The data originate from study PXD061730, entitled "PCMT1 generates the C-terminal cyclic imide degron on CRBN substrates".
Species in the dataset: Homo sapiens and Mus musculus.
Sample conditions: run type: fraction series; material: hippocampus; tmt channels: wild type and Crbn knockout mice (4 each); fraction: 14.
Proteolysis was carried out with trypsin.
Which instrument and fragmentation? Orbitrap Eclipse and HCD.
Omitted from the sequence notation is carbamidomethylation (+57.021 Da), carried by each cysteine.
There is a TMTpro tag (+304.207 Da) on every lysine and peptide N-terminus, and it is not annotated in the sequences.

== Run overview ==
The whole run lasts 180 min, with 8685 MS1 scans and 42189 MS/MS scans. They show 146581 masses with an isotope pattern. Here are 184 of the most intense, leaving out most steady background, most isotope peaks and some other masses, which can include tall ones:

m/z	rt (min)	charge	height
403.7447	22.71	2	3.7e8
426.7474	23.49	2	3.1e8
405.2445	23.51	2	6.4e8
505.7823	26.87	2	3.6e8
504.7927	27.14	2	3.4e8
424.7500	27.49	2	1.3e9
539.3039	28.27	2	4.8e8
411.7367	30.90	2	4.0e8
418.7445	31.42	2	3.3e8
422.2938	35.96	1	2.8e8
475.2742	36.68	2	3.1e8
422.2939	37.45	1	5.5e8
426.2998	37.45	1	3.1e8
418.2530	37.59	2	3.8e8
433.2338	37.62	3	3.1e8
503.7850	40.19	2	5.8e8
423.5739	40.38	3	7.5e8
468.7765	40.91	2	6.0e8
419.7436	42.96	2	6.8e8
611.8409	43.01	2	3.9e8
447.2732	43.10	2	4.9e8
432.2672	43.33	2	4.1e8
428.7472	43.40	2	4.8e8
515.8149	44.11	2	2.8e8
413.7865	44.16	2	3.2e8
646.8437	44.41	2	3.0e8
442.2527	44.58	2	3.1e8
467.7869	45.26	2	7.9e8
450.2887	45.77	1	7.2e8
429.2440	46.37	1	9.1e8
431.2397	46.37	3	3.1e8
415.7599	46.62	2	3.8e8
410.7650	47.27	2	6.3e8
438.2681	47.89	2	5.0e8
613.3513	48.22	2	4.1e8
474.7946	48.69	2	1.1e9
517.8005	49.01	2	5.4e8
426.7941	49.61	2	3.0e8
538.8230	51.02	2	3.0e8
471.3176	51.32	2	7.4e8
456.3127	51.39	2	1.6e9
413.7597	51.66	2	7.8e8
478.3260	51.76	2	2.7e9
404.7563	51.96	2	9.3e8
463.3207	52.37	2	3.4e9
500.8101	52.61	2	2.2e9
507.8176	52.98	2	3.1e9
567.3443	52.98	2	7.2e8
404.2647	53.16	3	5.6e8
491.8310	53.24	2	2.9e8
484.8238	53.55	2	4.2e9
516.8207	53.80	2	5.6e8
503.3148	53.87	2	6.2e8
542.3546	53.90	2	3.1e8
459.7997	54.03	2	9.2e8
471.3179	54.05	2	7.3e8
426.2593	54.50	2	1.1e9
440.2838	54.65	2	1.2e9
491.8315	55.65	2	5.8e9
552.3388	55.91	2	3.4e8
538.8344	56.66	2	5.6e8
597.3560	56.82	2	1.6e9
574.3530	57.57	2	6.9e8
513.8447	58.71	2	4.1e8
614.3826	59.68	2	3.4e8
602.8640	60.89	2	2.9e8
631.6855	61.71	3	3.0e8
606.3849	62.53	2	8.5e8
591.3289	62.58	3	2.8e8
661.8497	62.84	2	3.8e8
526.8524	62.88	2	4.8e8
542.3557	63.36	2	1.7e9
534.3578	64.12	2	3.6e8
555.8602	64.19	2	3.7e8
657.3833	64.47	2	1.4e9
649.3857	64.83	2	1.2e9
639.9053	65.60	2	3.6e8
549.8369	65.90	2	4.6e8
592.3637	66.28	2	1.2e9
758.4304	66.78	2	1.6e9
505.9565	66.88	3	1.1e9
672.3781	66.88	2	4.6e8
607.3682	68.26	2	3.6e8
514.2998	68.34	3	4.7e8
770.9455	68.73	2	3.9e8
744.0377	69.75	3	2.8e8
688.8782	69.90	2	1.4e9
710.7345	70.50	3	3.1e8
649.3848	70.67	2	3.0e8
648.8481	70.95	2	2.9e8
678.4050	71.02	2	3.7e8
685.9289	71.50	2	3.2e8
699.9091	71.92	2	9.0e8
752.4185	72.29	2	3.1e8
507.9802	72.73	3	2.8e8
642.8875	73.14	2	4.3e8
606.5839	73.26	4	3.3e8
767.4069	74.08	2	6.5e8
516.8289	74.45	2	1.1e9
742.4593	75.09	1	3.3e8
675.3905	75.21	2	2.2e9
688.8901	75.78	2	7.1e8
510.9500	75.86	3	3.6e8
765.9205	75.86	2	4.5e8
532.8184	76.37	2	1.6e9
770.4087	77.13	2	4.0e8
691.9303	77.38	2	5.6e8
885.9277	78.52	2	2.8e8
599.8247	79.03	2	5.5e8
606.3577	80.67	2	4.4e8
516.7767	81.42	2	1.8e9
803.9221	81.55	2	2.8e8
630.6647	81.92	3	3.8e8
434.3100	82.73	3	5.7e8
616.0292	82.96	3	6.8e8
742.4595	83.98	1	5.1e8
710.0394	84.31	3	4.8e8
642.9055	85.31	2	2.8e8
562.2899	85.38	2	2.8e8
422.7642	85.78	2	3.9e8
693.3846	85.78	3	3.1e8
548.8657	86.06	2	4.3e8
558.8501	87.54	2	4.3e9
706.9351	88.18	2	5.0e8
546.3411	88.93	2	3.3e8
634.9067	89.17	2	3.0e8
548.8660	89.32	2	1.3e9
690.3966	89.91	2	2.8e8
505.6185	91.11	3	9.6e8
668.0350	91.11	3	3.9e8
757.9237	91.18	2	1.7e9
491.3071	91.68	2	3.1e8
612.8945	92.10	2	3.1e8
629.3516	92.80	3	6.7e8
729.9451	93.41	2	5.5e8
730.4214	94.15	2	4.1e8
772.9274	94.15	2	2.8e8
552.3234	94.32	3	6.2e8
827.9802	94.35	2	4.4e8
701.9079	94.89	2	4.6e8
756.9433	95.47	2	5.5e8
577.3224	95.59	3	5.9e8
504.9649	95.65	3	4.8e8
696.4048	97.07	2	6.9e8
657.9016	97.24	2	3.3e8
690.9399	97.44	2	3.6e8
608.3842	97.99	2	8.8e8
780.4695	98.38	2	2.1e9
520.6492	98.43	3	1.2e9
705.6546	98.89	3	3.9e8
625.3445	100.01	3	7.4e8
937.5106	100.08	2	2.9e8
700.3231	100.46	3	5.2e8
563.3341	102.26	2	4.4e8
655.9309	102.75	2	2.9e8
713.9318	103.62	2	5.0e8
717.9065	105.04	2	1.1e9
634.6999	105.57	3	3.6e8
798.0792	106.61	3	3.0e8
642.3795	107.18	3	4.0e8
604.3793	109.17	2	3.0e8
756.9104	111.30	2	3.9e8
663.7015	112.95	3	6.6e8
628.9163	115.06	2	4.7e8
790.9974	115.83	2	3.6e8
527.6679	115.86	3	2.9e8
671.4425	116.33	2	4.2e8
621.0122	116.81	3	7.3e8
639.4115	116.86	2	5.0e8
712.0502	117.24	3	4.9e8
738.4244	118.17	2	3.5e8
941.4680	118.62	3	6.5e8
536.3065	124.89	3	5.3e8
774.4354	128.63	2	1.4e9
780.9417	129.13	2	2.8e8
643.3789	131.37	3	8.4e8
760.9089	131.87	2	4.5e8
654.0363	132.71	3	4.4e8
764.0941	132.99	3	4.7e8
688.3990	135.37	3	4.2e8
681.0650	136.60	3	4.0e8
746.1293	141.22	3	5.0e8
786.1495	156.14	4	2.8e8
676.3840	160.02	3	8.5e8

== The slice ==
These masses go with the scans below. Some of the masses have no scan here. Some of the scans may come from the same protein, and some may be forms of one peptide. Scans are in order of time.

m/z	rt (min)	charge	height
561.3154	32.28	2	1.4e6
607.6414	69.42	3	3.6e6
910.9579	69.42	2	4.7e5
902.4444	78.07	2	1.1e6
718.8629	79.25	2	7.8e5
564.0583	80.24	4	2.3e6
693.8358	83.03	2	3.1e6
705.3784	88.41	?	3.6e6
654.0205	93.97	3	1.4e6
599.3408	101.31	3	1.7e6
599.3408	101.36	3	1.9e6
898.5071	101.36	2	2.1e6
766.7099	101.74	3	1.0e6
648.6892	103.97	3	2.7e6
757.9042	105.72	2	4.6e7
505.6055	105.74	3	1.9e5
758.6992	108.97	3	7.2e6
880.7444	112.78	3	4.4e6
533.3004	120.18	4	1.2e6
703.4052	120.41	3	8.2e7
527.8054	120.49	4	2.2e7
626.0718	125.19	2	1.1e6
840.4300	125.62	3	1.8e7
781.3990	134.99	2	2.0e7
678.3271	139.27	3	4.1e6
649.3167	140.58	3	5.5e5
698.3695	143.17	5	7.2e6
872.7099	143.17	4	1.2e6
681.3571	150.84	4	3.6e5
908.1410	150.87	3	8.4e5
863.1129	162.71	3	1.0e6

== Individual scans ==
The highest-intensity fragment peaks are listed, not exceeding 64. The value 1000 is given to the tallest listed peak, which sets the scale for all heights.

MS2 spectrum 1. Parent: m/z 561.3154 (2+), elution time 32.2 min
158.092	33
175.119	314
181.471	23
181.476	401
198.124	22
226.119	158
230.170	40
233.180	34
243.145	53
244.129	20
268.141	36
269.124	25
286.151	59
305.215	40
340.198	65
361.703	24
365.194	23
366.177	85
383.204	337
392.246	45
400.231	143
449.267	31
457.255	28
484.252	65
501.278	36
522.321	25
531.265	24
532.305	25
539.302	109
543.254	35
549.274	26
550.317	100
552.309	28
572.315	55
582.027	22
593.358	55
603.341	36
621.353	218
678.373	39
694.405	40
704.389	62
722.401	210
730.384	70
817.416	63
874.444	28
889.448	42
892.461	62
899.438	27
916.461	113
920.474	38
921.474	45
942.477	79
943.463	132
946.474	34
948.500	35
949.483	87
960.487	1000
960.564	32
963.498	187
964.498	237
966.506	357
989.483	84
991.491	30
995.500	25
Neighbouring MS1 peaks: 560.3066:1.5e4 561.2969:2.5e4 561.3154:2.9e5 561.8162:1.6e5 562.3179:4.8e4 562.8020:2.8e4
Match: SGTATPQR [99%]
Fragment matches: 158.092 -> y1-NH3 | 175.119 -> y1 | 286.151 -> y2-NH3 | 305.215 -> whole tag | 383.204 -> y3-NH3 | 392.246 -> b1 | 400.231 -> y3 | 449.267 -> b2 | 484.252 -> y4-NH3 | 501.278 -> y4 | 522.321 -> a3 | 532.305 -> b3-H2O | 550.317 -> b3 | 552.309 -> precursor-H2O^2 | 572.315 -> y5 | 593.358 -> a4 | 603.341 -> b4-H2O | 621.353 -> b4 | 694.405 -> a5 | 704.389 -> b5-H2O | 722.401 -> b5 | 730.384 -> y7

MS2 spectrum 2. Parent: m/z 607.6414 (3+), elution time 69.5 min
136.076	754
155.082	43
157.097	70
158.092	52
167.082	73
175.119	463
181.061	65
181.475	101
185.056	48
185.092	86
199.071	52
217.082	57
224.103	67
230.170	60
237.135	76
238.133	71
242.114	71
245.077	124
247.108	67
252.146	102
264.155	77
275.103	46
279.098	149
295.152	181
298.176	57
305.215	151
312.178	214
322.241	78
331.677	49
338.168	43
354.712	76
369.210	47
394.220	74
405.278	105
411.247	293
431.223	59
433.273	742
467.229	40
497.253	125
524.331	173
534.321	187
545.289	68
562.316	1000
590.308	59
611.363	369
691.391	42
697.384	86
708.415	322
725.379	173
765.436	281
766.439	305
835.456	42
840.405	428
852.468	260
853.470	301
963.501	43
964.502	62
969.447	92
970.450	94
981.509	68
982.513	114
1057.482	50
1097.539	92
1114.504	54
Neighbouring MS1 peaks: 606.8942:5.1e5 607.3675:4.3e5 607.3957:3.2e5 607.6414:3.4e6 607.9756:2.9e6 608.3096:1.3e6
Match: QEYDESGPSIVHR [99%]
Fragment matches: 136.076 -> imm Y | 155.082 -> int GP | 157.097 -> int PS-CO | 158.092 -> y1-NH3 | 167.082 -> int PS-H2O | 175.119 -> y1 | 185.092 -> int PS | 199.071 -> int ES-H2O | 217.082 -> int ES | 224.103 -> int SGP-H2O | 237.135 -> int VH | 242.114 -> int SGP | 245.077 -> int DE | 279.098 -> int YD | 295.152 -> y2-NH3 | 298.176 -> int PSI | 305.215 -> whole tag | 312.178 -> y2 | 354.712 -> y6^2 | 394.220 -> y3-NH3 | 405.278 -> a1 | 411.247 -> y3 | 433.273 -> b1 | 524.331 -> y4 | 534.321 -> a2 | 545.289 -> b2-NH3 | 562.316 -> b2 | 611.363 -> y5 | 691.391 -> y6-NH3 | 697.384 -> a3 | 708.415 -> y6 | 725.379 -> b3 | 765.436 -> y7 | 840.405 -> b4 | 852.468 -> y8 | 963.501 -> y9-H2O | 969.447 -> b5 | 970.450 -> b5+i | 981.509 -> y9

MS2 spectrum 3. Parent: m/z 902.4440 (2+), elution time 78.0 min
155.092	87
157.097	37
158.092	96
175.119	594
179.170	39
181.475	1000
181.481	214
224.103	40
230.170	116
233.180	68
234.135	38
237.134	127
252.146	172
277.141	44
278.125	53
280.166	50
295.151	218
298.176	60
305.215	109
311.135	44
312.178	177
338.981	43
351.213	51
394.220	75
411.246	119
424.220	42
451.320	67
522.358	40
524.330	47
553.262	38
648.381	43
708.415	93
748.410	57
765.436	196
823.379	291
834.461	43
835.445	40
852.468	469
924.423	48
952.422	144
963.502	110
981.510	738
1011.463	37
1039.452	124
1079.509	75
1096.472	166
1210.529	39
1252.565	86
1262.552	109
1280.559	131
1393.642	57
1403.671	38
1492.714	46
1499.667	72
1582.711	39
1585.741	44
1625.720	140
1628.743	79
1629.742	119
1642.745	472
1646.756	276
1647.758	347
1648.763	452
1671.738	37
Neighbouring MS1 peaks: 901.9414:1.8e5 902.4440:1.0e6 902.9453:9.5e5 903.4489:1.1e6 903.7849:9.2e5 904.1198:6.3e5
Relative to scan 2, the neutral mass is about 17.03 Da lighter. Recurring here: that scan's y1, y2, y3, y4, y6, y7, y8 and y9. Moved by the same mass: that scan's b4 to 823.379, b5 to 952.422.
Match: Q[Ammonia-loss]EYDESGPSIVHR [70%]
Fragment matches: 158.092 -> y1-NH3 | 175.119 -> y1 | 237.134 -> int VH | 280.166 -> int PSI-H2O | 295.151 -> y2-NH3 | 298.176 -> int PSI | 305.215 -> whole tag | 312.178 -> y2 | 394.220 -> y3-NH3 | 411.246 -> y3 | 524.330 -> y4 | 708.415 -> y6 | 748.410 -> y7-NH3 | 765.436 -> y7 | 823.379 -> b4 | 834.461 -> y8-H2O | 835.445 -> y8-NH3 | 852.468 -> y8 | 924.423 -> a5 | 952.422 -> b5 | 963.502 -> y9-H2O | 981.510 -> y9 | 1011.463 -> a6 | 1039.452 -> b6 | 1079.509 -> y10-NH3 | 1096.472 -> b7 | 1252.565 -> a9 | 1262.552 -> b9-H2O | 1280.559 -> b9 | 1393.642 -> b10 | 1492.714 -> b11

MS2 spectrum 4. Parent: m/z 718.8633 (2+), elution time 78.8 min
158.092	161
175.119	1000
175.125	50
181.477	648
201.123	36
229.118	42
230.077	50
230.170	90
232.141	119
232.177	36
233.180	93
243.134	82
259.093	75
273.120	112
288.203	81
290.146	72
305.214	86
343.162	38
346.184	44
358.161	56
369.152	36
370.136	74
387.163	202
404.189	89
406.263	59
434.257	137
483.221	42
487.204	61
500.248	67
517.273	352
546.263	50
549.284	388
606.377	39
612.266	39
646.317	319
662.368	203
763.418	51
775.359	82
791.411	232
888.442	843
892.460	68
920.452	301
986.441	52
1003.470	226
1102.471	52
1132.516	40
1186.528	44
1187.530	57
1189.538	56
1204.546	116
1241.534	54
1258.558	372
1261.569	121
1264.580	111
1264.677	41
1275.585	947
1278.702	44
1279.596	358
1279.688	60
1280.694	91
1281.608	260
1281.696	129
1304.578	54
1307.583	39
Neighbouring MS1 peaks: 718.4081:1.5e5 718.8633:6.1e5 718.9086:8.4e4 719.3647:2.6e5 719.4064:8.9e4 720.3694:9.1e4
Match: EDLQ[Deamidated]ELNDR [99%]
Fragment matches: 158.092 -> y1-NH3 | 175.119 -> y1 | 201.123 -> int DL-CO | 229.118 -> int DL | 230.077 -> int ND | 243.134 -> int LQ[Deamidated] | 259.093 -> int Q[Deamidated]E | 273.120 -> y2-NH3 | 290.146 -> y2 | 305.214 -> whole tag | 343.162 -> int LND | 358.161 -> int DLQ[Deamidated] | 387.163 -> y3-NH3 | 404.189 -> y3 | 406.263 -> a1 | 434.257 -> b1 | 487.204 -> int DLQ[Deamidated]E | 500.248 -> y4-NH3 | 517.273 -> y4 | 549.284 -> b2 | 646.317 -> y5 | 662.368 -> b3 | 763.418 -> a4 | 775.359 -> y6 | 791.411 -> b4 | 888.442 -> y7 | 892.460 -> a5 | 920.452 -> b5 | 986.441 -> y8-NH3 | 1003.470 -> y8

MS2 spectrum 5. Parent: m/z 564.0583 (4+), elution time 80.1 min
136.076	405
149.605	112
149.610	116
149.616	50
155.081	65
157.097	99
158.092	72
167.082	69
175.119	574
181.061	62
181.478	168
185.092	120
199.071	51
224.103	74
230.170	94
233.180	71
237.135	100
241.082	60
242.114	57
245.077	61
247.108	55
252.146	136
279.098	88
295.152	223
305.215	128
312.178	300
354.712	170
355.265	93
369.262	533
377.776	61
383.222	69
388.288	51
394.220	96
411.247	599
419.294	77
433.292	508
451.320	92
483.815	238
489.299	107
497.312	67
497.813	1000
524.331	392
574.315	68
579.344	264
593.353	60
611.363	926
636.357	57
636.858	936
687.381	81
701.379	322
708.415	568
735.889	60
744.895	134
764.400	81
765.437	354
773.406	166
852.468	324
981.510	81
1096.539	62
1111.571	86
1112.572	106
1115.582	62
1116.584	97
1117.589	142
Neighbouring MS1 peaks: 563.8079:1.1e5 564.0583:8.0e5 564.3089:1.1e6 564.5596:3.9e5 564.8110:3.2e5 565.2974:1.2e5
Against scan 2, this peptide measures about 432.30 Da heavier. The peaks in common include that scan's y3, y4, y5, y6, y6^2, y7, y8 and y9.
Match: KQEYDESGPSIVHR [99%]
Fragment matches: 136.076 -> imm Y | 155.081 -> int GP | 157.097 -> int PS-CO | 158.092 -> y1-NH3 | 167.082 -> int PS-H2O | 175.119 -> y1 | 185.092 -> int PS | 224.103 -> int SGP-H2O | 237.135 -> int VH | 242.114 -> int SGP | 245.077 -> int DE | 279.098 -> int YD | 295.152 -> y2-NH3 | 305.215 -> whole tag | 312.178 -> y2 | 354.712 -> y6^2 | 369.262 -> b1^2 | 383.222 -> y7^2 | 394.220 -> y3-NH3 | 411.247 -> y3 | 433.292 -> b2^2 | 489.299 -> b3-NH3^2 | 497.813 -> b3^2 | 524.331 -> y4 | 579.344 -> b4^2 | 593.353 -> y5-H2O | 611.363 -> y5 | 636.858 -> b5^2 | 701.379 -> b6^2 | 708.415 -> y6 | 735.889 -> b7-H2O^2 | 744.895 -> b7^2 | 764.400 -> b8-H2O^2 | 765.437 -> y7 | 773.406 -> b8^2 | 852.468 -> y8 | 981.510 -> y9 | 1096.539 -> y10

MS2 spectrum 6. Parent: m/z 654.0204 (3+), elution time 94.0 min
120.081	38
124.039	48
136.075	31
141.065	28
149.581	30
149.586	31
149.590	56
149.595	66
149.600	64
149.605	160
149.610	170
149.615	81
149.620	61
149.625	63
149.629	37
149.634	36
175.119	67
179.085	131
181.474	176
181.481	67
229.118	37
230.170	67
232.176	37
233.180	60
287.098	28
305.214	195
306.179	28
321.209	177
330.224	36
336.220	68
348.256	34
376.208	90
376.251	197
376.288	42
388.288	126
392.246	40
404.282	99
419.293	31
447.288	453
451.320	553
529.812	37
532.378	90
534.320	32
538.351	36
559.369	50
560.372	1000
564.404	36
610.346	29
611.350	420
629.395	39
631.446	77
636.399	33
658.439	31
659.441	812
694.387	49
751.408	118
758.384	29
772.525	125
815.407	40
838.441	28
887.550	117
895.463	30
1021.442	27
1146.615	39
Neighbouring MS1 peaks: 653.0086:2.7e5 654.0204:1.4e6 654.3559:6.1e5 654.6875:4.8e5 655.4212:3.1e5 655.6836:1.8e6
Match: AALVIDNGSGM[Oxidation]CK [99%]
Fragment matches: 229.118 -> int ID | 287.098 -> int DNG | 305.214 -> whole tag | 306.179 -> y2^2 | 348.256 -> a1 | 376.251 -> b1 | 419.293 -> a2 | 447.288 -> b2 | 451.320 -> y1 | 532.378 -> a3 | 560.372 -> b3 | 611.350 -> y2 | 631.446 -> a4 | 659.441 -> b4 | 694.387 -> y3-CH4SO | 751.408 -> y4-CH4SO | 758.384 -> y3 | 772.525 -> b5 | 815.407 -> y4 | 838.441 -> y5-CH4SO | 887.550 -> b6 | 895.463 -> y6-CH4SO

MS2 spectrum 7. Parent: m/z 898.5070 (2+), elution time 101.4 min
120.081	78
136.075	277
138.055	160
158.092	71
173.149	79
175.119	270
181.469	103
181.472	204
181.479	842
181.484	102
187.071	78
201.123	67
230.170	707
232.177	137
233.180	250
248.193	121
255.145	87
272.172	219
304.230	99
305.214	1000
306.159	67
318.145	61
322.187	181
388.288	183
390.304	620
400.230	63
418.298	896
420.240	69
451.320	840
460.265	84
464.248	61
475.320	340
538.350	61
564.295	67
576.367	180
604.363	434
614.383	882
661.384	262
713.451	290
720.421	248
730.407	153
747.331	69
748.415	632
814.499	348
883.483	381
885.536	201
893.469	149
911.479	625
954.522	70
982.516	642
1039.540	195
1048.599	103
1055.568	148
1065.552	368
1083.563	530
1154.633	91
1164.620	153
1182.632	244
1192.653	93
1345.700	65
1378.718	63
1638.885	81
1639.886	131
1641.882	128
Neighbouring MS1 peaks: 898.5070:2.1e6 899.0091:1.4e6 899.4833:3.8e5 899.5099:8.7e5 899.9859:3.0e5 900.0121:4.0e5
Match: LGEGSYATVYK [99%]
Fragment matches: 136.075 -> imm Y | 187.071 -> int GE | 201.123 -> int TV | 305.214 -> whole tag | 390.304 -> a1 | 418.298 -> b1 | 451.320 -> y1 | 475.320 -> b2 | 576.367 -> a3 | 604.363 -> b3 | 614.383 -> y2 | 661.384 -> b4 | 713.451 -> y3 | 720.421 -> a5 | 730.407 -> b5-H2O | 748.415 -> b5 | 814.499 -> y4 | 883.483 -> a6 | 885.536 -> y5 | 893.469 -> b6-H2O | 911.479 -> b6 | 954.522 -> a7 | 982.516 -> b7 | 1048.599 -> y6 | 1055.568 -> a8 | 1065.552 -> b8-H2O | 1083.563 -> b8 | 1154.633 -> a9 | 1164.620 -> b9-H2O | 1182.632 -> b9 | 1192.653 -> y8 | 1345.700 -> b10 | 1378.718 -> y10

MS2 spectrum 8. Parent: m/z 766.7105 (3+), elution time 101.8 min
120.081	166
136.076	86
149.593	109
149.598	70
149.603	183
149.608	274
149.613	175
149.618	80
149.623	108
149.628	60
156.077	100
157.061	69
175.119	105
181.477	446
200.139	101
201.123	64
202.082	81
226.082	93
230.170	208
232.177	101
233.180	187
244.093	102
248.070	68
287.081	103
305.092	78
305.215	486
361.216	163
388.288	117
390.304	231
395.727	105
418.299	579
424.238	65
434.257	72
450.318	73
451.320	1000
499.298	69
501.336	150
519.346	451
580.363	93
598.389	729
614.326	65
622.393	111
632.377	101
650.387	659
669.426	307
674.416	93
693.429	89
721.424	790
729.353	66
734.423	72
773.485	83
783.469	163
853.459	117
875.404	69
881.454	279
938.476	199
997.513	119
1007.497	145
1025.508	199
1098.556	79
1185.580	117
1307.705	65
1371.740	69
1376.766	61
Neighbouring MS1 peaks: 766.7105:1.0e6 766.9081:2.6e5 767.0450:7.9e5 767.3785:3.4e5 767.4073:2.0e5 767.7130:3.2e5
Match: ITMACGSCSNENAFK [99%]
Fragment matches: 120.081 -> imm F | 202.082 -> int SN | 226.082 -> int NE-H2O | 244.093 -> int NE | 248.070 -> int SC | 287.081 -> int CGS-H2O | 305.092 -> int CGS | 305.215 -> whole tag | 390.304 -> a1 | 418.299 -> b1 | 451.320 -> y1 | 501.336 -> b2-H2O | 519.346 -> b2 | 598.389 -> y2 | 622.393 -> a3 | 632.377 -> b3-H2O | 650.387 -> b3 | 669.426 -> y3 | 693.429 -> a4 | 721.424 -> b4 | 783.469 -> y4 | 853.459 -> a5 | 881.454 -> b5 | 938.476 -> b6 | 997.513 -> a7 | 1007.497 -> b7-H2O | 1025.508 -> b7

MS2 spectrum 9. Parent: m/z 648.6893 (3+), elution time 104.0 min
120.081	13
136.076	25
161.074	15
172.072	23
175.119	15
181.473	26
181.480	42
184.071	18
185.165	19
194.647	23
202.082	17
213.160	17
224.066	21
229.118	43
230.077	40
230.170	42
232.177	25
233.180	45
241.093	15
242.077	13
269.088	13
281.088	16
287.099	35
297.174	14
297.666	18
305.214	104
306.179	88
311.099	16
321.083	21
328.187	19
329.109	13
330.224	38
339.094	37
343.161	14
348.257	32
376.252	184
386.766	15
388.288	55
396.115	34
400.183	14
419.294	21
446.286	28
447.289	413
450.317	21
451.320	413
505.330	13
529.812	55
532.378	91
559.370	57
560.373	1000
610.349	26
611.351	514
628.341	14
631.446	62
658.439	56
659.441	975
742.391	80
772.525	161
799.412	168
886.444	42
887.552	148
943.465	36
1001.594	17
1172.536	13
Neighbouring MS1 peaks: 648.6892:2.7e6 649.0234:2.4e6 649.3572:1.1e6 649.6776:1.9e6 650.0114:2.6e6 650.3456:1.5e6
Against scan 6, this peptide measures about 15.99 Da lighter. Recurring here: that scan's b2, b3, b4, b5, b6, y1, y2 and y2^2. Shifted by that mass: scan 6's y3 to 742.391, y4 to 799.412.
Match: AALVIDNGSGMCK [99%]
Fragment matches: 172.072 -> int NG | 184.071 -> int GSG-H2O | 185.165 -> int LV-CO | 202.082 -> int GSG | 213.160 -> int LV | 229.118 -> int ID | 230.077 -> int DN | 287.099 -> int DNG | 297.666 -> y2-NH3^2 | 305.214 -> whole tag | 306.179 -> y2^2 | 328.187 -> int VID | 343.161 -> int IDN | 348.257 -> a1 | 376.252 -> b1 | 400.183 -> int IDNG | 419.294 -> a2 | 447.289 -> b2 | 451.320 -> y1 | 532.378 -> a3 | 560.373 -> b3 | 611.351 -> y2 | 631.446 -> a4 | 659.441 -> b4 | 742.391 -> y3 | 772.525 -> b5 | 799.412 -> y4 | 886.444 -> y5 | 887.552 -> b6 | 943.465 -> y6 | 1001.594 -> b7 | 1172.536 -> y8

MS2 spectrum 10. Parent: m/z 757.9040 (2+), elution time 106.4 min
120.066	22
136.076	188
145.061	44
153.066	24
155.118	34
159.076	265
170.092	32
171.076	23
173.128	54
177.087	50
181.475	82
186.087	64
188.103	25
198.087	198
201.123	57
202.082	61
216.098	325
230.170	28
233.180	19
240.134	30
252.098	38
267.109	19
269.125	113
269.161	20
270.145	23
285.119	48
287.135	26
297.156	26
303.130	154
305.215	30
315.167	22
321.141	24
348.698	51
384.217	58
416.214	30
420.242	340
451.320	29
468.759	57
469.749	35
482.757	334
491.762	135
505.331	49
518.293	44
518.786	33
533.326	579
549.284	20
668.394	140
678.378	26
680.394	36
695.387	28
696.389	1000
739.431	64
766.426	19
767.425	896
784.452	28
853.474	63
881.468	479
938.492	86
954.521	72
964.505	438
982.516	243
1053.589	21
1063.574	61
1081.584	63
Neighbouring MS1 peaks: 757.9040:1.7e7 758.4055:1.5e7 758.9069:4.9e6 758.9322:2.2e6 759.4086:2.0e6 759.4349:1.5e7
Match: DLYANTVLSGGT [99%]
Fragment matches: 120.066 -> y1 | 136.076 -> imm Y | 145.061 -> int SG | 159.076 -> y2-H2O | 173.128 -> int TV-CO | 177.087 -> y2 | 186.087 -> int AN | 201.123 -> int TV | 202.082 -> int SGG | 216.098 -> y3-H2O | 269.125 -> int ANT-H2O | 287.135 -> int ANT | 297.156 -> int NTV-H2O | 303.130 -> y4-H2O | 305.215 -> whole tag | 315.167 -> int NTV | 321.141 -> y4 | 416.214 -> y5-H2O | 420.242 -> b1 | 505.331 -> a2 | 533.326 -> b2 | 668.394 -> a3 | 678.378 -> b3-H2O | 696.389 -> b3 | 739.431 -> a4 | 767.425 -> b4 | 853.474 -> a5 | 881.468 -> b5 | 954.521 -> a6 | 964.505 -> b6-H2O | 982.516 -> b6 | 1053.589 -> a7 | 1063.574 -> b7-H2O | 1081.584 -> b7

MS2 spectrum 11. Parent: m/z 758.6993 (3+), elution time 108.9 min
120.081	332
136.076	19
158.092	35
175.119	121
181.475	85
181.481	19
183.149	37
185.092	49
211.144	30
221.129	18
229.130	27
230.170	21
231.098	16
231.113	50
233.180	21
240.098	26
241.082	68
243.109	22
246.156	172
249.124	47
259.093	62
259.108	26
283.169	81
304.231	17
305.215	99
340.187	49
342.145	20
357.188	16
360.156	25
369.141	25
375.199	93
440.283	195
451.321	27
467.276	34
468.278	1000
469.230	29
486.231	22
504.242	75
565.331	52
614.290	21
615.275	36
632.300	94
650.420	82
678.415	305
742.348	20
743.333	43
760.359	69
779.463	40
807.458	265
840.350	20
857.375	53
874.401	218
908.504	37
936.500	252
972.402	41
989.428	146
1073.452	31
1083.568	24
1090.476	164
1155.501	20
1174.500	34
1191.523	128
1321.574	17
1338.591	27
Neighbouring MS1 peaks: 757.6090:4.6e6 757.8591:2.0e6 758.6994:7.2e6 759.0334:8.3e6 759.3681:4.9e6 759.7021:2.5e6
Match: YPLEEFTTDNQQEEAR [99%]
Fragment matches: 120.081 -> imm F | 136.076 -> imm Y | 158.092 -> y1-NH3 | 175.119 -> y1 | 183.149 -> int PL-CO | 211.144 -> int PL | 221.129 -> int FT-CO | 229.130 -> y2-NH3 | 231.098 -> int EE-CO | 231.113 -> int FT-H2O | 241.082 -> int EE-H2O | 243.109 -> int NQ | 246.156 -> y2 | 249.124 -> int FT | 259.093 -> int EE | 305.215 -> whole tag | 340.187 -> int PLE | 357.188 -> y3-H2O | 375.199 -> y3 | 440.283 -> a1 | 468.278 -> b1 | 469.230 -> int PLEE | 486.231 -> y4-H2O | 504.242 -> y4 | 565.331 -> b2 | 614.290 -> y5-H2O | 615.275 -> y5-NH3 | 632.300 -> y5 | 650.420 -> a3 | 678.415 -> b3 | 742.348 -> y6-H2O | 743.333 -> y6-NH3 | 760.359 -> y6 | 779.463 -> a4 | 807.458 -> b4 | 857.375 -> y7-NH3 | 874.401 -> y7 | 908.504 -> a5 | 936.500 -> b5 | 972.402 -> y8-NH3 | 989.428 -> y8 | 1073.452 -> y9-NH3 | 1083.568 -> b6 | 1090.476 -> y9 | 1174.500 -> y10-NH3 | 1191.523 -> y10 | 1321.574 -> y11-NH3 | 1338.591 -> y11

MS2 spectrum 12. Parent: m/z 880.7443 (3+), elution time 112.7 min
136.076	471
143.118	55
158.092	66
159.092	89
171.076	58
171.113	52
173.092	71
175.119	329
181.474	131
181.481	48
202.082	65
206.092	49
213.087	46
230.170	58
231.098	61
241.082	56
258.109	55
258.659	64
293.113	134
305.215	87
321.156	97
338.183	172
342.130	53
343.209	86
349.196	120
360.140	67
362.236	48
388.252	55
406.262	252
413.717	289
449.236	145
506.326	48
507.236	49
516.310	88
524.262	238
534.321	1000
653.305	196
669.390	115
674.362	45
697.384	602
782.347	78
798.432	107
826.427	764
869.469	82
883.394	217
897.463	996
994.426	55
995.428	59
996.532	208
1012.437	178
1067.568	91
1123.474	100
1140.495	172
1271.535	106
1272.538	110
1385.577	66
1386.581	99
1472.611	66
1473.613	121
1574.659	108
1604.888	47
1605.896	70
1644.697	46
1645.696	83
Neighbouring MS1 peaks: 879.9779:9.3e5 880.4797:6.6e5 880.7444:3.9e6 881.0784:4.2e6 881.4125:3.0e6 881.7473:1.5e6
Match: TQYEAVATSNMQETEEWYR [99%]
Fragment matches: 136.076 -> imm Y | 143.118 -> int AV-CO | 158.092 -> y1-NH3 | 159.092 -> imm W | 171.113 -> int AV | 173.092 -> int AT | 175.119 -> y1 | 202.082 -> int SN | 213.087 -> int ET-H2O | 231.098 -> int ET | 258.109 -> int QE | 293.113 -> int YE | 305.215 -> whole tag | 321.156 -> y2-NH3 | 338.183 -> y2 | 342.130 -> int ETE-H2O | 360.140 -> int ETE | 406.262 -> b1 | 506.326 -> a2 | 507.236 -> y3-NH3 | 516.310 -> b2-H2O | 524.262 -> y3 | 534.321 -> b2 | 653.305 -> y4 | 669.390 -> a3 | 697.384 -> b3 | 782.347 -> y5 | 798.432 -> a4 | 826.427 -> b4 | 869.469 -> a5 | 883.394 -> y6 | 897.463 -> b5 | 994.426 -> y7-H2O | 995.428 -> y7-H2O+i | 996.532 -> b6 | 1012.437 -> y7 | 1067.568 -> b7 | 1123.474 -> y8-NH3 | 1140.495 -> y8 | 1271.535 -> y9 | 1272.538 -> y9+i | 1385.577 -> y10 | 1386.581 -> y10+i | 1472.611 -> y11 | 1644.697 -> y13 | 1645.696 -> y13+i

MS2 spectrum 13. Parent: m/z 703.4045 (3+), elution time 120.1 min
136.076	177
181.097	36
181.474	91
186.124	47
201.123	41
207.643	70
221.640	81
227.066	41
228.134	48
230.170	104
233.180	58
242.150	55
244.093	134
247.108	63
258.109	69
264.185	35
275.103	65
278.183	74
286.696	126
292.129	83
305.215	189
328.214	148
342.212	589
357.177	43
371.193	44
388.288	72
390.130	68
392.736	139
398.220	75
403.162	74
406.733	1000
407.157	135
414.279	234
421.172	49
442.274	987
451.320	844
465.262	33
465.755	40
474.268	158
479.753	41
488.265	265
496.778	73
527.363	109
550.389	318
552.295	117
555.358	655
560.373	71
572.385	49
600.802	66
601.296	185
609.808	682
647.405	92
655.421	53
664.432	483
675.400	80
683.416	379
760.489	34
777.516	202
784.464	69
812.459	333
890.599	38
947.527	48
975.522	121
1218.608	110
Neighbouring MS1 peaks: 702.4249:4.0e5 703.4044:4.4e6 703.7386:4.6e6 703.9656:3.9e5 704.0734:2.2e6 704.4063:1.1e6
Match: HLQEYQDLLNVK [99%]
Fragment matches: 136.076 -> imm Y | 221.640 -> b1^2 | 228.134 -> int LN | 242.150 -> int LQ | 244.093 -> int QD | 258.109 -> int QE | 278.183 -> b2^2 | 292.129 -> int YQ | 305.215 -> whole tag | 342.212 -> b3^2 | 357.177 -> int QDL | 371.193 -> int LQE | 398.220 -> b4-NH3^2 | 403.162 -> int QEY-H2O | 406.733 -> b4^2 | 407.157 -> int YQD | 414.279 -> a1 | 421.172 -> int QEY | 442.274 -> b1 | 451.320 -> y1 | 479.753 -> b5-NH3^2 | 488.265 -> b5^2 | 527.363 -> a2 | 550.389 -> y2 | 552.295 -> b6^2 | 555.358 -> b2 | 600.802 -> b7-H2O^2 | 601.296 -> b7-NH3^2 | 609.808 -> b7^2 | 647.405 -> y3-NH3 | 655.421 -> a3 | 664.432 -> y3 | 683.416 -> b3 | 760.489 -> y4-NH3 | 777.516 -> y4 | 784.464 -> a4 | 812.459 -> b4 | 890.599 -> y5 | 947.527 -> a5 | 975.522 -> b5 | 1218.608 -> b7

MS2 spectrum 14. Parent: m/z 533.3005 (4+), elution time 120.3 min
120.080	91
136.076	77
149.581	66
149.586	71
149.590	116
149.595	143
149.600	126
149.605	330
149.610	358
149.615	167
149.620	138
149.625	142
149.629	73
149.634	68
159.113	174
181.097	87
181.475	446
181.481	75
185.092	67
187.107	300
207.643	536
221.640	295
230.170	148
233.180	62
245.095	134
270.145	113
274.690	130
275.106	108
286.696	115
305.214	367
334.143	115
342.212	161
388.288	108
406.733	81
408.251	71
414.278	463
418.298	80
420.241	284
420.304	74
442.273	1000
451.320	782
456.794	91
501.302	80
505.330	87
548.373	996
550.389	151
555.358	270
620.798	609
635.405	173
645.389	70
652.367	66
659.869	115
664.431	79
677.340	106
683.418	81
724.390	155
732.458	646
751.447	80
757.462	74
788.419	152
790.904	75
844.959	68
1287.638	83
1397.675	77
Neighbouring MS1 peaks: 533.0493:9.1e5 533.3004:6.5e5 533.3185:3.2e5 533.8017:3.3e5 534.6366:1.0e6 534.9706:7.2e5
Compared with scan 13, the neutral mass is about 21.98 Da heavier. Recurring here: scan 13's b1^2, b2, b3, b3^2, b4^2, y1, y2 and y3. Shifted by that mass, divided by the ion's charge: that scan's b7^2 to 620.798.
Match: HLQEYQDLLNVK and a sodium ion in place of a proton (+21.982 Da), position not fixed by the fragments [90%]
Fragment matches: 136.076 -> imm Y | 221.640 -> b1^2 | 305.214 -> whole tag | 342.212 -> b3^2 | 406.733 -> b4^2 | 414.278 -> a1 | 442.273 -> b1 | 451.320 -> y1 | 550.389 -> y2 | 555.358 -> b2 | 620.798 -> b7^2 | 659.869 -> y8^2 | 664.431 -> y3 | 677.340 -> b8^2 | 683.418 -> b3 | 724.390 -> y9^2 | 788.419 -> y10^2 | 790.904 -> b10^2 | 844.959 -> y11^2

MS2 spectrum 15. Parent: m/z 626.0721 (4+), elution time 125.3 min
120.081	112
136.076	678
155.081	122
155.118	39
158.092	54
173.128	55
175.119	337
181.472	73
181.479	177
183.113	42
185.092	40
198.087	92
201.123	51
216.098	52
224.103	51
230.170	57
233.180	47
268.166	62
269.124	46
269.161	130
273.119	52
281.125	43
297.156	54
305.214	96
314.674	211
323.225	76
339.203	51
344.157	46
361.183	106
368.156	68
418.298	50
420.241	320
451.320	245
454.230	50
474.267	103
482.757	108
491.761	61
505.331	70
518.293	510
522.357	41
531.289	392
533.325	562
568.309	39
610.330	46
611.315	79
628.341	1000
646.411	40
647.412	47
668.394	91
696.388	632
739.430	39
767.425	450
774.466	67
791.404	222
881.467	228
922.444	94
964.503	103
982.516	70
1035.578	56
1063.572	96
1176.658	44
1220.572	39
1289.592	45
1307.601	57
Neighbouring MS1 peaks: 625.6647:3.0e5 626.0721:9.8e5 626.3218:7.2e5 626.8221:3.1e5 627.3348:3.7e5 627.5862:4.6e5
Match: DLYANTVLSGGT[Dehydrated]TMYPGIADR [35%]; or DLYANTVLSGGTT[Dehydrated]MYPGIADR [35%]; or DLYANTVLS[Dehydrated]GGTTMYPGIADR [15%]
These differ only in where the modification sits.
Fragment matches under the best match: 136.076 -> imm Y | 155.081 -> int PG | 158.092 -> y1-NH3 | 173.128 -> int TV-CO | 175.119 -> y1 | 183.113 -> int TV-H2O | 185.092 -> int T[Dehydrated]T | 198.087 -> int GGT[Dehydrated] | 201.123 -> int TV | 216.098 -> int NT | 268.166 -> int PGI | 273.119 -> y2-NH3 | 305.214 -> whole tag | 314.674 -> y6^2 | 339.203 -> int PGIA | 344.157 -> y3-NH3 | 361.183 -> y3 | 420.241 -> b1 | 454.230 -> int PGIAD | 474.267 -> y4 | 505.331 -> a2 | 531.289 -> y5 | 533.325 -> b2 | 610.330 -> y6-H2O | 611.315 -> y6-NH3 | 628.341 -> y6 | 668.394 -> a3 | 696.388 -> b3 | 739.430 -> a4 | 767.425 -> b4 | 791.404 -> y7 | 881.467 -> b5 | 922.444 -> y8 | 964.503 -> b6-H2O | 982.516 -> b6 | 1063.572 -> b7-H2O | 1176.658 -> b8-H2O | 1220.572 -> y12 | 1289.592 -> y13-H2O | 1307.601 -> y13

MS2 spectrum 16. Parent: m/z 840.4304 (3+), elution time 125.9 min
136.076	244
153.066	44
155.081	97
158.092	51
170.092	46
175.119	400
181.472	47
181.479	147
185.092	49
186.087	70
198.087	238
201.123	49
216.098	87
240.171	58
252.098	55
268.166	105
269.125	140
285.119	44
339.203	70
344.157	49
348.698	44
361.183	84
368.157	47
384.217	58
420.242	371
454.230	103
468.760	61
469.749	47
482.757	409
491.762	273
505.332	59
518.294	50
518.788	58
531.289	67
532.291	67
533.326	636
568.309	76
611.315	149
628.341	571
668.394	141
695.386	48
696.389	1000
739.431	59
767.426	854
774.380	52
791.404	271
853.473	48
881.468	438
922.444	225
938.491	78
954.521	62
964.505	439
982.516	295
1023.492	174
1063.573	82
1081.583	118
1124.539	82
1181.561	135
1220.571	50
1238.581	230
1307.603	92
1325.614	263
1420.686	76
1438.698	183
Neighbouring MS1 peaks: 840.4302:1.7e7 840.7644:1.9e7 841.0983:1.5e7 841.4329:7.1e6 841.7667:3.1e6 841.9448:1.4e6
Match: DLYANTVLSGGTTMYPGIADR [50%]; or DLYANTVLSGGTTMYPGLADR [50%]
Leucine and isoleucine cannot be told apart here.
Fragment matches under the best match: 136.076 -> imm Y | 155.081 -> int PG | 158.092 -> y1-NH3 | 175.119 -> y1 | 186.087 -> int AN | 198.087 -> int NT-H2O | 201.123 -> int TV | 216.098 -> int NT | 268.166 -> int PGI | 339.203 -> int PGIA | 344.157 -> y3-NH3 | 361.183 -> y3 | 420.242 -> b1 | 454.230 -> int PGIAD | 505.332 -> a2 | 531.289 -> y5 | 533.326 -> b2 | 611.315 -> y6-NH3 | 628.341 -> y6 | 668.394 -> a3 | 696.389 -> b3 | 739.431 -> a4 | 767.426 -> b4 | 774.380 -> y7-NH3 | 791.404 -> y7 | 853.473 -> a5 | 881.468 -> b5 | 922.444 -> y8 | 954.521 -> a6 | 964.505 -> b6-H2O | 982.516 -> b6 | 1023.492 -> y9 | 1063.573 -> b7-H2O | 1081.583 -> b7 | 1124.539 -> y10 | 1181.561 -> y11 | 1220.571 -> y12-H2O | 1238.581 -> y12 | 1307.603 -> y13-H2O | 1325.614 -> y13 | 1420.686 -> y14-H2O | 1438.698 -> y14

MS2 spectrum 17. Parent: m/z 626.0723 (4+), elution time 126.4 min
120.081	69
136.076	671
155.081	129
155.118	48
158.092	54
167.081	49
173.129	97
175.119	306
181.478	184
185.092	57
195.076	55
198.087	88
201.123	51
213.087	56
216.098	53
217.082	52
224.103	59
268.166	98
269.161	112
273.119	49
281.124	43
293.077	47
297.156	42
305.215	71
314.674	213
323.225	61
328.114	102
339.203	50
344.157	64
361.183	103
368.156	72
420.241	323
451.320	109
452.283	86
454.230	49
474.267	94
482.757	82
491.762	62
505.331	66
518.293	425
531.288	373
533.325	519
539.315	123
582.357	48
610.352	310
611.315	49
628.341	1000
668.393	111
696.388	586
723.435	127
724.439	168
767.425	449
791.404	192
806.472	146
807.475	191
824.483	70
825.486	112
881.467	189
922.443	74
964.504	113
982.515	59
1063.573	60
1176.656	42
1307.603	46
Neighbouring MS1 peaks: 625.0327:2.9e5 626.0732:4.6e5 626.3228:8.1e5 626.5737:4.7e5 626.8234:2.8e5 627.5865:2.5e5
Match: DLYANTVLS[Dehydrated]GGTTMYPGIADR [25%]; or DLYANTVLSGGT[Dehydrated]TMYPGIADR [25%]; or DLYANTVLSGGTT[Dehydrated]MYPGIADR [25%]; or DLYANT[Dehydrated]VLSGGTTMYPGIADR [5%]
These differ only in where the modification sits.
Fragment matches under the best match: 136.076 -> imm Y | 155.081 -> int PG | 158.092 -> y1-NH3 | 173.129 -> int TV-CO | 175.119 -> y1 | 198.087 -> int NT-H2O | 201.123 -> int TV | 216.098 -> int NT | 268.166 -> int PGI | 273.119 -> y2-NH3 | 297.156 -> int LS[Dehydrated]GG | 305.215 -> whole tag | 314.674 -> y6^2 | 339.203 -> int VLS[Dehydrated]G | 344.157 -> y3-NH3 | 361.183 -> y3 | 420.241 -> b1 | 454.230 -> int PGIAD | 474.267 -> y4 | 505.331 -> a2 | 531.288 -> y5 | 533.325 -> b2 | 611.315 -> y6-NH3 | 628.341 -> y6 | 668.393 -> a3 | 696.388 -> b3 | 767.425 -> b4 | 791.404 -> y7 | 881.467 -> b5 | 922.443 -> y8 | 964.504 -> b6-H2O | 982.515 -> b6 | 1063.573 -> b7-H2O | 1176.656 -> b8-H2O | 1307.603 -> y13

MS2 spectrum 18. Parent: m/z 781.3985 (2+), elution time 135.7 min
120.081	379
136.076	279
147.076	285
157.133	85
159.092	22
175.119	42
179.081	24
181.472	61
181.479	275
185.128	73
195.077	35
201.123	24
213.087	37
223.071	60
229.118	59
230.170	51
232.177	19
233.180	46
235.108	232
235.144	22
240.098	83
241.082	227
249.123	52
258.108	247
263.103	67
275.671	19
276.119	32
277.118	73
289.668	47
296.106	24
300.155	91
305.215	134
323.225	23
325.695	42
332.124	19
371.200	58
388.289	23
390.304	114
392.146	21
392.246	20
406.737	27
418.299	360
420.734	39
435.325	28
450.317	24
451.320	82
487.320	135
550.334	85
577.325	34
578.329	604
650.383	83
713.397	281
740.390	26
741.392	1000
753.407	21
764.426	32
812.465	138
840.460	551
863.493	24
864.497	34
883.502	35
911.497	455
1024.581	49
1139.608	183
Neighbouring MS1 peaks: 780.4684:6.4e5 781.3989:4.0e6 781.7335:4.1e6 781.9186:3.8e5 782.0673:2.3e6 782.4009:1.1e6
Match: LCYVALDFEQ [99%]
Fragment matches: 120.081 -> imm F | 136.076 -> imm Y | 147.076 -> y1 | 157.133 -> int AL-CO | 185.128 -> int AL | 201.123 -> int LD-CO | 229.118 -> int LD | 235.108 -> int DF-CO | 249.123 -> int FE-CO | 258.108 -> y2-H2O | 263.103 -> int DF | 276.119 -> y2 | 277.118 -> int FE | 300.155 -> int ALD | 305.215 -> whole tag | 390.304 -> a1 | 392.146 -> int DFE | 418.299 -> b1 | 550.334 -> a2 | 578.329 -> b2 | 713.397 -> a3 | 741.392 -> b3 | 812.465 -> a4 | 840.460 -> b4 | 883.502 -> a5 | 911.497 -> b5 | 1024.581 -> b6 | 1139.608 -> b7

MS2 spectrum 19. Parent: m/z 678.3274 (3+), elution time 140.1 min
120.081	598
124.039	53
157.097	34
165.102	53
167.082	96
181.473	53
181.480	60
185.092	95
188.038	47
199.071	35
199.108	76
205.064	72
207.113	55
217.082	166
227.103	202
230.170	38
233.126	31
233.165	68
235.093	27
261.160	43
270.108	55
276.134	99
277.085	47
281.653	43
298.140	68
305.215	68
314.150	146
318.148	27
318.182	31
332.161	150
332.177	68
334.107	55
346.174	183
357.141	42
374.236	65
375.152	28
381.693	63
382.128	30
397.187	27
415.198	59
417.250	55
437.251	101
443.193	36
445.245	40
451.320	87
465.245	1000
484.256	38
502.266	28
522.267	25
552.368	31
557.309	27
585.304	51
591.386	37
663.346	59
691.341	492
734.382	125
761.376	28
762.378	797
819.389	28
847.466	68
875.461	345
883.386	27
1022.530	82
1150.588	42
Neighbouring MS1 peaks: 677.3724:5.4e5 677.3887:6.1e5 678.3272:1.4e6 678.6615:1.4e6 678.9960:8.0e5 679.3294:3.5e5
Match: CPEALFQPSFLGM[Oxidation]ES [95%]
Fragment matches: 120.081 -> imm F | 157.097 -> int PS-CO | 167.082 -> int PS-H2O | 185.092 -> int PS | 199.108 -> int PE-CO | 205.064 -> int GM[Oxidation] | 217.082 -> y2-H2O | 227.103 -> int PE | 233.165 -> int LF-CO | 235.093 -> y2 | 261.160 -> int LF | 276.134 -> int FQ | 277.085 -> int M[Oxidation]E | 298.140 -> int PEA | 305.215 -> whole tag | 314.150 -> int PSF-H2O | 318.148 -> int LGM[Oxidation] | 318.182 -> int FLG | 332.161 -> int PSF | 334.107 -> int GM[Oxidation]E | 375.152 -> y4-CH4SO | 382.128 -> y3 | 437.251 -> a1 | 445.245 -> int PSFL | 465.245 -> b1 | 502.266 -> int PSFLG | 663.346 -> a3 | 691.341 -> b3 | 734.382 -> a4 | 762.378 -> b4 | 819.389 -> y8-CH4SO | 847.466 -> a5 | 875.461 -> b5 | 883.386 -> y8 | 1022.530 -> b6 | 1150.588 -> b7

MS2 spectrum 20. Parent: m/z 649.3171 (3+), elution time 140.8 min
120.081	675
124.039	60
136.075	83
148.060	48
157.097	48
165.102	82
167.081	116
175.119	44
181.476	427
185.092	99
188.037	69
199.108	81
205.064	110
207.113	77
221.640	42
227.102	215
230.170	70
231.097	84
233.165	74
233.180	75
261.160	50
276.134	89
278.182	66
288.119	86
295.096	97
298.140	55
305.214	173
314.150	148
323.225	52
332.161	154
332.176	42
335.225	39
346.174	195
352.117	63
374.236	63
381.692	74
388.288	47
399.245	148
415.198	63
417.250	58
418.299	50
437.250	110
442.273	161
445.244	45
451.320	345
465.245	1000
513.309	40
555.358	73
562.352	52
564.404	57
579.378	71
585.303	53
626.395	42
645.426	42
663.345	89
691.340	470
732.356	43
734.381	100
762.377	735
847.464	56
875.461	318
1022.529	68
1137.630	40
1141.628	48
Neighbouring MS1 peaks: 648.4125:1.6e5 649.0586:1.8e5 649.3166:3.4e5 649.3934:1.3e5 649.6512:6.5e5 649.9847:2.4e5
Relative to scan 19, this peptide measures about 87.03 Da lighter. Recurring here: scan 19's b1, b3, b4, b5 and b6. Moved by the same mass: that scan's y2 to 148.060 (y1 here), y3 to 295.096 (y2 here).
Match: CPEALFQPSFLGM[Oxidation]E [99%]
Fragment matches: 120.081 -> imm F | 148.060 -> y1 | 157.097 -> int PS-CO | 167.081 -> int PS-H2O | 185.092 -> int PS | 199.108 -> int PE-CO | 205.064 -> int GM[Oxidation] | 227.102 -> int PE | 231.097 -> y2-CH4SO | 233.165 -> int LF-CO | 261.160 -> int LF | 276.134 -> int FQ | 288.119 -> y3-CH4SO | 295.096 -> y2 | 298.140 -> int PEA | 305.214 -> whole tag | 314.150 -> int PSF-H2O | 332.161 -> int PSF | 352.117 -> y3 | 437.250 -> a1 | 445.244 -> int PSFL | 465.245 -> b1 | 663.345 -> a3 | 691.340 -> b3 | 732.356 -> y7-CH4SO | 734.381 -> a4 | 762.377 -> b4 | 847.464 -> a5 | 875.461 -> b5 | 1022.529 -> b6

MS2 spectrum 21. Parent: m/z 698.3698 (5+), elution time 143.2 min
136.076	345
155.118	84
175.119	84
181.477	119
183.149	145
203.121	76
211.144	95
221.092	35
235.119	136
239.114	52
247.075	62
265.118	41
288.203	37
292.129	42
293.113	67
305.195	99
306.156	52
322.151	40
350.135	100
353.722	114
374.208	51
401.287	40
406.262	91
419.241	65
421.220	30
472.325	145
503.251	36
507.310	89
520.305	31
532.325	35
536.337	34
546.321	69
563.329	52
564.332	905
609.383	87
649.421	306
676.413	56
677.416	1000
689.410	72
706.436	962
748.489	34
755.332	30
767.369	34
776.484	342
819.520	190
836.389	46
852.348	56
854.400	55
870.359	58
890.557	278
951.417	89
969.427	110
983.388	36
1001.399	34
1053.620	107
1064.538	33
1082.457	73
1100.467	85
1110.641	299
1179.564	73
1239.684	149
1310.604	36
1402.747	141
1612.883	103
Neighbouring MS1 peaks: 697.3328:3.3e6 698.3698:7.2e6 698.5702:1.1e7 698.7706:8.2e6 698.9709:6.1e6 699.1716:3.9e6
Match: TTGIVMDSGDGVTHTVPIYEGYALPHAILR [99%]
Fragment matches: 136.076 -> imm Y | 175.119 -> y1 | 183.149 -> int PI-CO | 211.144 -> int PI | 221.092 -> int GY | 235.119 -> int PH | 239.114 -> int TH | 247.075 -> int MD | 265.118 -> int YE-CO | 288.203 -> y2 | 292.129 -> int GYA | 293.113 -> int YE | 305.195 -> y5^2 | 306.156 -> int PHA | 350.135 -> int YEG | 353.722 -> y6^2 | 374.208 -> int PIY | 401.287 -> y3 | 406.262 -> b1 | 419.241 -> int ALPH | 472.325 -> y4 | 503.251 -> int PIYE | 507.310 -> b2 | 532.325 -> int PHAIL | 536.337 -> a3 | 546.321 -> b3-H2O | 564.332 -> b3 | 609.383 -> y5 | 649.421 -> a4 | 677.416 -> b4 | 689.410 -> y6-NH3 | 706.436 -> y6 | 748.489 -> a5 | 776.484 -> b5 | 819.520 -> y7 | 890.557 -> y8 | 1053.620 -> y9 | 1110.641 -> y10 | 1239.684 -> y11 | 1402.747 -> y12 | 1612.883 -> y14

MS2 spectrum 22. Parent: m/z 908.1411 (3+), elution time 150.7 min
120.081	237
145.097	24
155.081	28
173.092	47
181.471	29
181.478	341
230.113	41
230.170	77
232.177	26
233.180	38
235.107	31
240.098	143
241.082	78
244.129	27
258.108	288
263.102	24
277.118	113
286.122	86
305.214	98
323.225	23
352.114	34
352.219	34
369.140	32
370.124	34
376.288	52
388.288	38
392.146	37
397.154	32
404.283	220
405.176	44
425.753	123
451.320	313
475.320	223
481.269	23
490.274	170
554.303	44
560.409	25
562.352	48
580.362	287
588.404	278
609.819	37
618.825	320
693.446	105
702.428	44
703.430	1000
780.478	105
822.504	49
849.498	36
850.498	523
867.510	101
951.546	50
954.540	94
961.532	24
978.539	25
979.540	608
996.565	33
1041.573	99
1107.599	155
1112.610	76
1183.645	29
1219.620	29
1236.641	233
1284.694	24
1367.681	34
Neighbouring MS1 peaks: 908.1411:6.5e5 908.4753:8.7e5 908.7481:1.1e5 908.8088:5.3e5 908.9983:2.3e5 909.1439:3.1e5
Match: VALDFEQEMATAASSSSLEK [99%]
Fragment matches: 120.081 -> imm F | 145.097 -> int AT-CO | 155.081 -> int AT-H2O | 173.092 -> int AT | 230.113 -> int AAS | 235.107 -> int DF-CO | 240.098 -> int EQ-H2O | 244.129 -> int ATA | 258.108 -> int EQ | 263.102 -> int DF | 277.118 -> int FE | 305.214 -> whole tag | 376.288 -> a1 | 392.146 -> int DFE | 404.283 -> b1 | 405.176 -> int FEQ | 451.320 -> y1 | 475.320 -> b2 | 560.409 -> a3 | 562.352 -> y2-H2O | 580.362 -> y2 | 588.404 -> b3 | 693.446 -> y3 | 703.430 -> b4 | 780.478 -> y4 | 822.504 -> a5 | 849.498 -> y5-H2O | 850.498 -> b5 | 867.510 -> y5 | 951.546 -> a6 | 954.540 -> y6 | 961.532 -> b6-H2O | 979.540 -> b6 | 1041.573 -> y7 | 1107.599 -> b7 | 1112.610 -> y8 | 1183.645 -> y9 | 1219.620 -> b8-NH3 | 1236.641 -> b8 | 1284.694 -> y10 | 1367.681 -> b9

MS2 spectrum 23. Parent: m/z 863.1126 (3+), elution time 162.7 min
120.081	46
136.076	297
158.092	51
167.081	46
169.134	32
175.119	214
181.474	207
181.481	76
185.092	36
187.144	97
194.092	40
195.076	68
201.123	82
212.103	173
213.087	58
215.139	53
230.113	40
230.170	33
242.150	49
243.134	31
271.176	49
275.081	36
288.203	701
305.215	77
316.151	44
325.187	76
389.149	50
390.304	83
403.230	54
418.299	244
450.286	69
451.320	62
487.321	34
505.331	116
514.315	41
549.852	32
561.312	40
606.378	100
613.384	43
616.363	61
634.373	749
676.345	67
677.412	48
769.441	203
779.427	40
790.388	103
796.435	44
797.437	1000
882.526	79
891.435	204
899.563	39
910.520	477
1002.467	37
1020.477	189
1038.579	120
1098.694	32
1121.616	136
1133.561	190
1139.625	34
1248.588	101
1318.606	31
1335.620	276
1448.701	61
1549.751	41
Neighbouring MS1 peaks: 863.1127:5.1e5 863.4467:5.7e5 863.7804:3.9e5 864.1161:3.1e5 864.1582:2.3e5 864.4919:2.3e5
Match: ISEYLQTISDLETNCLDLR [99%]
Fragment matches: 136.076 -> imm Y | 158.092 -> y1-NH3 | 175.119 -> y1 | 187.144 -> int TI-CO | 201.123 -> int IS | 212.103 -> int QT-H2O | 215.139 -> int TI | 230.113 -> int QT | 242.150 -> int LQ | 243.134 -> int LE | 271.176 -> y2-NH3 | 275.081 -> int NC | 288.203 -> y2 | 305.215 -> whole tag | 316.151 -> int ISD | 389.149 -> int CLD | 390.304 -> a1 | 403.230 -> y3 | 418.299 -> b1 | 487.321 -> b2-H2O | 505.331 -> b2 | 606.378 -> a3 | 616.363 -> b3-H2O | 634.373 -> b3 | 676.345 -> y5 | 769.441 -> a4 | 779.427 -> b4-H2O | 790.388 -> y6 | 797.437 -> b4 | 882.526 -> a5 | 891.435 -> y7 | 910.520 -> b5 | 1002.467 -> y8-H2O | 1020.477 -> y8 | 1038.579 -> b6 | 1121.616 -> b7-H2O | 1133.561 -> y9 | 1139.625 -> b7 | 1248.588 -> y10 | 1318.606 -> y11-NH3 | 1335.620 -> y11 | 1448.701 -> y12 | 1549.751 -> y13

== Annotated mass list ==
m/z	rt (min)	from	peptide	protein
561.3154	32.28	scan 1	SGTATPQR	Prkaa1
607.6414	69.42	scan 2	QEYDESGPSIVHR	Actg1 (or a close relative)
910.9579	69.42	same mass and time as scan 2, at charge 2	QEYDESGPSIVHR	Actg1 (or a close relative)
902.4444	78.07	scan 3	Q[Ammonia-loss]EYDESGPSIVHR (uncertain)	Actg1 (or a close relative), if the peptide is right
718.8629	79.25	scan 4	EDLQ[Deamidated]ELNDR	Lmna
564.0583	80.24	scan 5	KQEYDESGPSIVHR	Actg1 (or a close relative)
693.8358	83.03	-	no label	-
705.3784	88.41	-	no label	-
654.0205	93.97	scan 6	AALVIDNGSGM[Oxidation]CK	Actg1
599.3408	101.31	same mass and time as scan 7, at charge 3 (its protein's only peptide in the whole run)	LGEGSYATVYK	Cdk14 (or a close relative) (rests on one peptide)
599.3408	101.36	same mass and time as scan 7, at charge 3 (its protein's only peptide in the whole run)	LGEGSYATVYK	Cdk14 (or a close relative) (rests on one peptide)
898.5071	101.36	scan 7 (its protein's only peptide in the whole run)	LGEGSYATVYK	Cdk14 (or a close relative) (rests on one peptide)
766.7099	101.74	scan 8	ITMACGSCSNENAFK	Abat
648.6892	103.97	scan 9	AALVIDNGSGMCK	Actg1
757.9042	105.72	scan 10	DLYANTVLSGGT	Actg1 (or a close relative)
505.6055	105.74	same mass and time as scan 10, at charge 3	DLYANTVLSGGT	Actg1 (or a close relative)
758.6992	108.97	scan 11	YPLEEFTTDNQQEEAR	Abat
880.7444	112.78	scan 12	TQYEAVATSNMQETEEWYR	Gfap
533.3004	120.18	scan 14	HLQEYQDLLNVK and a sodium ion in place of a proton (+21.982 Da), position not fixed by the fragments	Gfap
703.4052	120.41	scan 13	HLQEYQDLLNVK	Gfap
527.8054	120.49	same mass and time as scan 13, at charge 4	HLQEYQDLLNVK	Gfap
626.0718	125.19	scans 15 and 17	DLYANTVLSGGT[Dehydrated]TMYPGIADR (site uncertain)	Actg1 (or a close relative)
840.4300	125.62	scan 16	DLYANTVLSGGTTMYPGIADR (I or L uncertain)	Actg1 (or a close relative)
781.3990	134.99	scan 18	LCYVALDFEQ	Actg1 (or a close relative)
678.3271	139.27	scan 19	CPEALFQPSFLGM[Oxidation]ES	Actg1 (or a close relative)
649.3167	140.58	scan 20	CPEALFQPSFLGM[Oxidation]E	Actg1 (or a close relative)
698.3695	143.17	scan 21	TTGIVMDSGDGVTHTVPIYEGYALPHAILR	Actg1 (or a close relative)
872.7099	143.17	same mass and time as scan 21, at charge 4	TTGIVMDSGDGVTHTVPIYEGYALPHAILR	Actg1 (or a close relative)
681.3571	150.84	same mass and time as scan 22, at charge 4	VALDFEQEMATAASSSSLEK	Actg1 (or a close relative)
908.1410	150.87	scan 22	VALDFEQEMATAASSSSLEK	Actg1 (or a close relative)
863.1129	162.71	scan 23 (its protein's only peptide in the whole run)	ISEYLQTISDLETNCLDLR	Atg16l1 (rests on one peptide)

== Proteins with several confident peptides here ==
- Scans 2, 5, 6, 9, 10, 15, 16, 18, 19, 20, 21 and 22: 10 peptides of Actin, cytoplasmic 2 (Actg1, P63260). These scans cover residues 6-18, 148-177, 216-238, 257-271, 292-312 and 359-372 of its 375 residues. 9 of the peptides could also come from a close relative. Scans 3 and 17 may belong here too.
- Scans 8 and 11: 2 peptides of 4-aminobutyrate aminotransferase, mitochondrial (Abat, P61922). These scans cover residues 159-173 and 253-268 of its 500 residues.
- Scans 12, 13 and 14: 2 peptides of Glial fibrillary acidic protein (Gfap, P03995). These scans cover residues 237-255 and 342-353 of its 430 residues.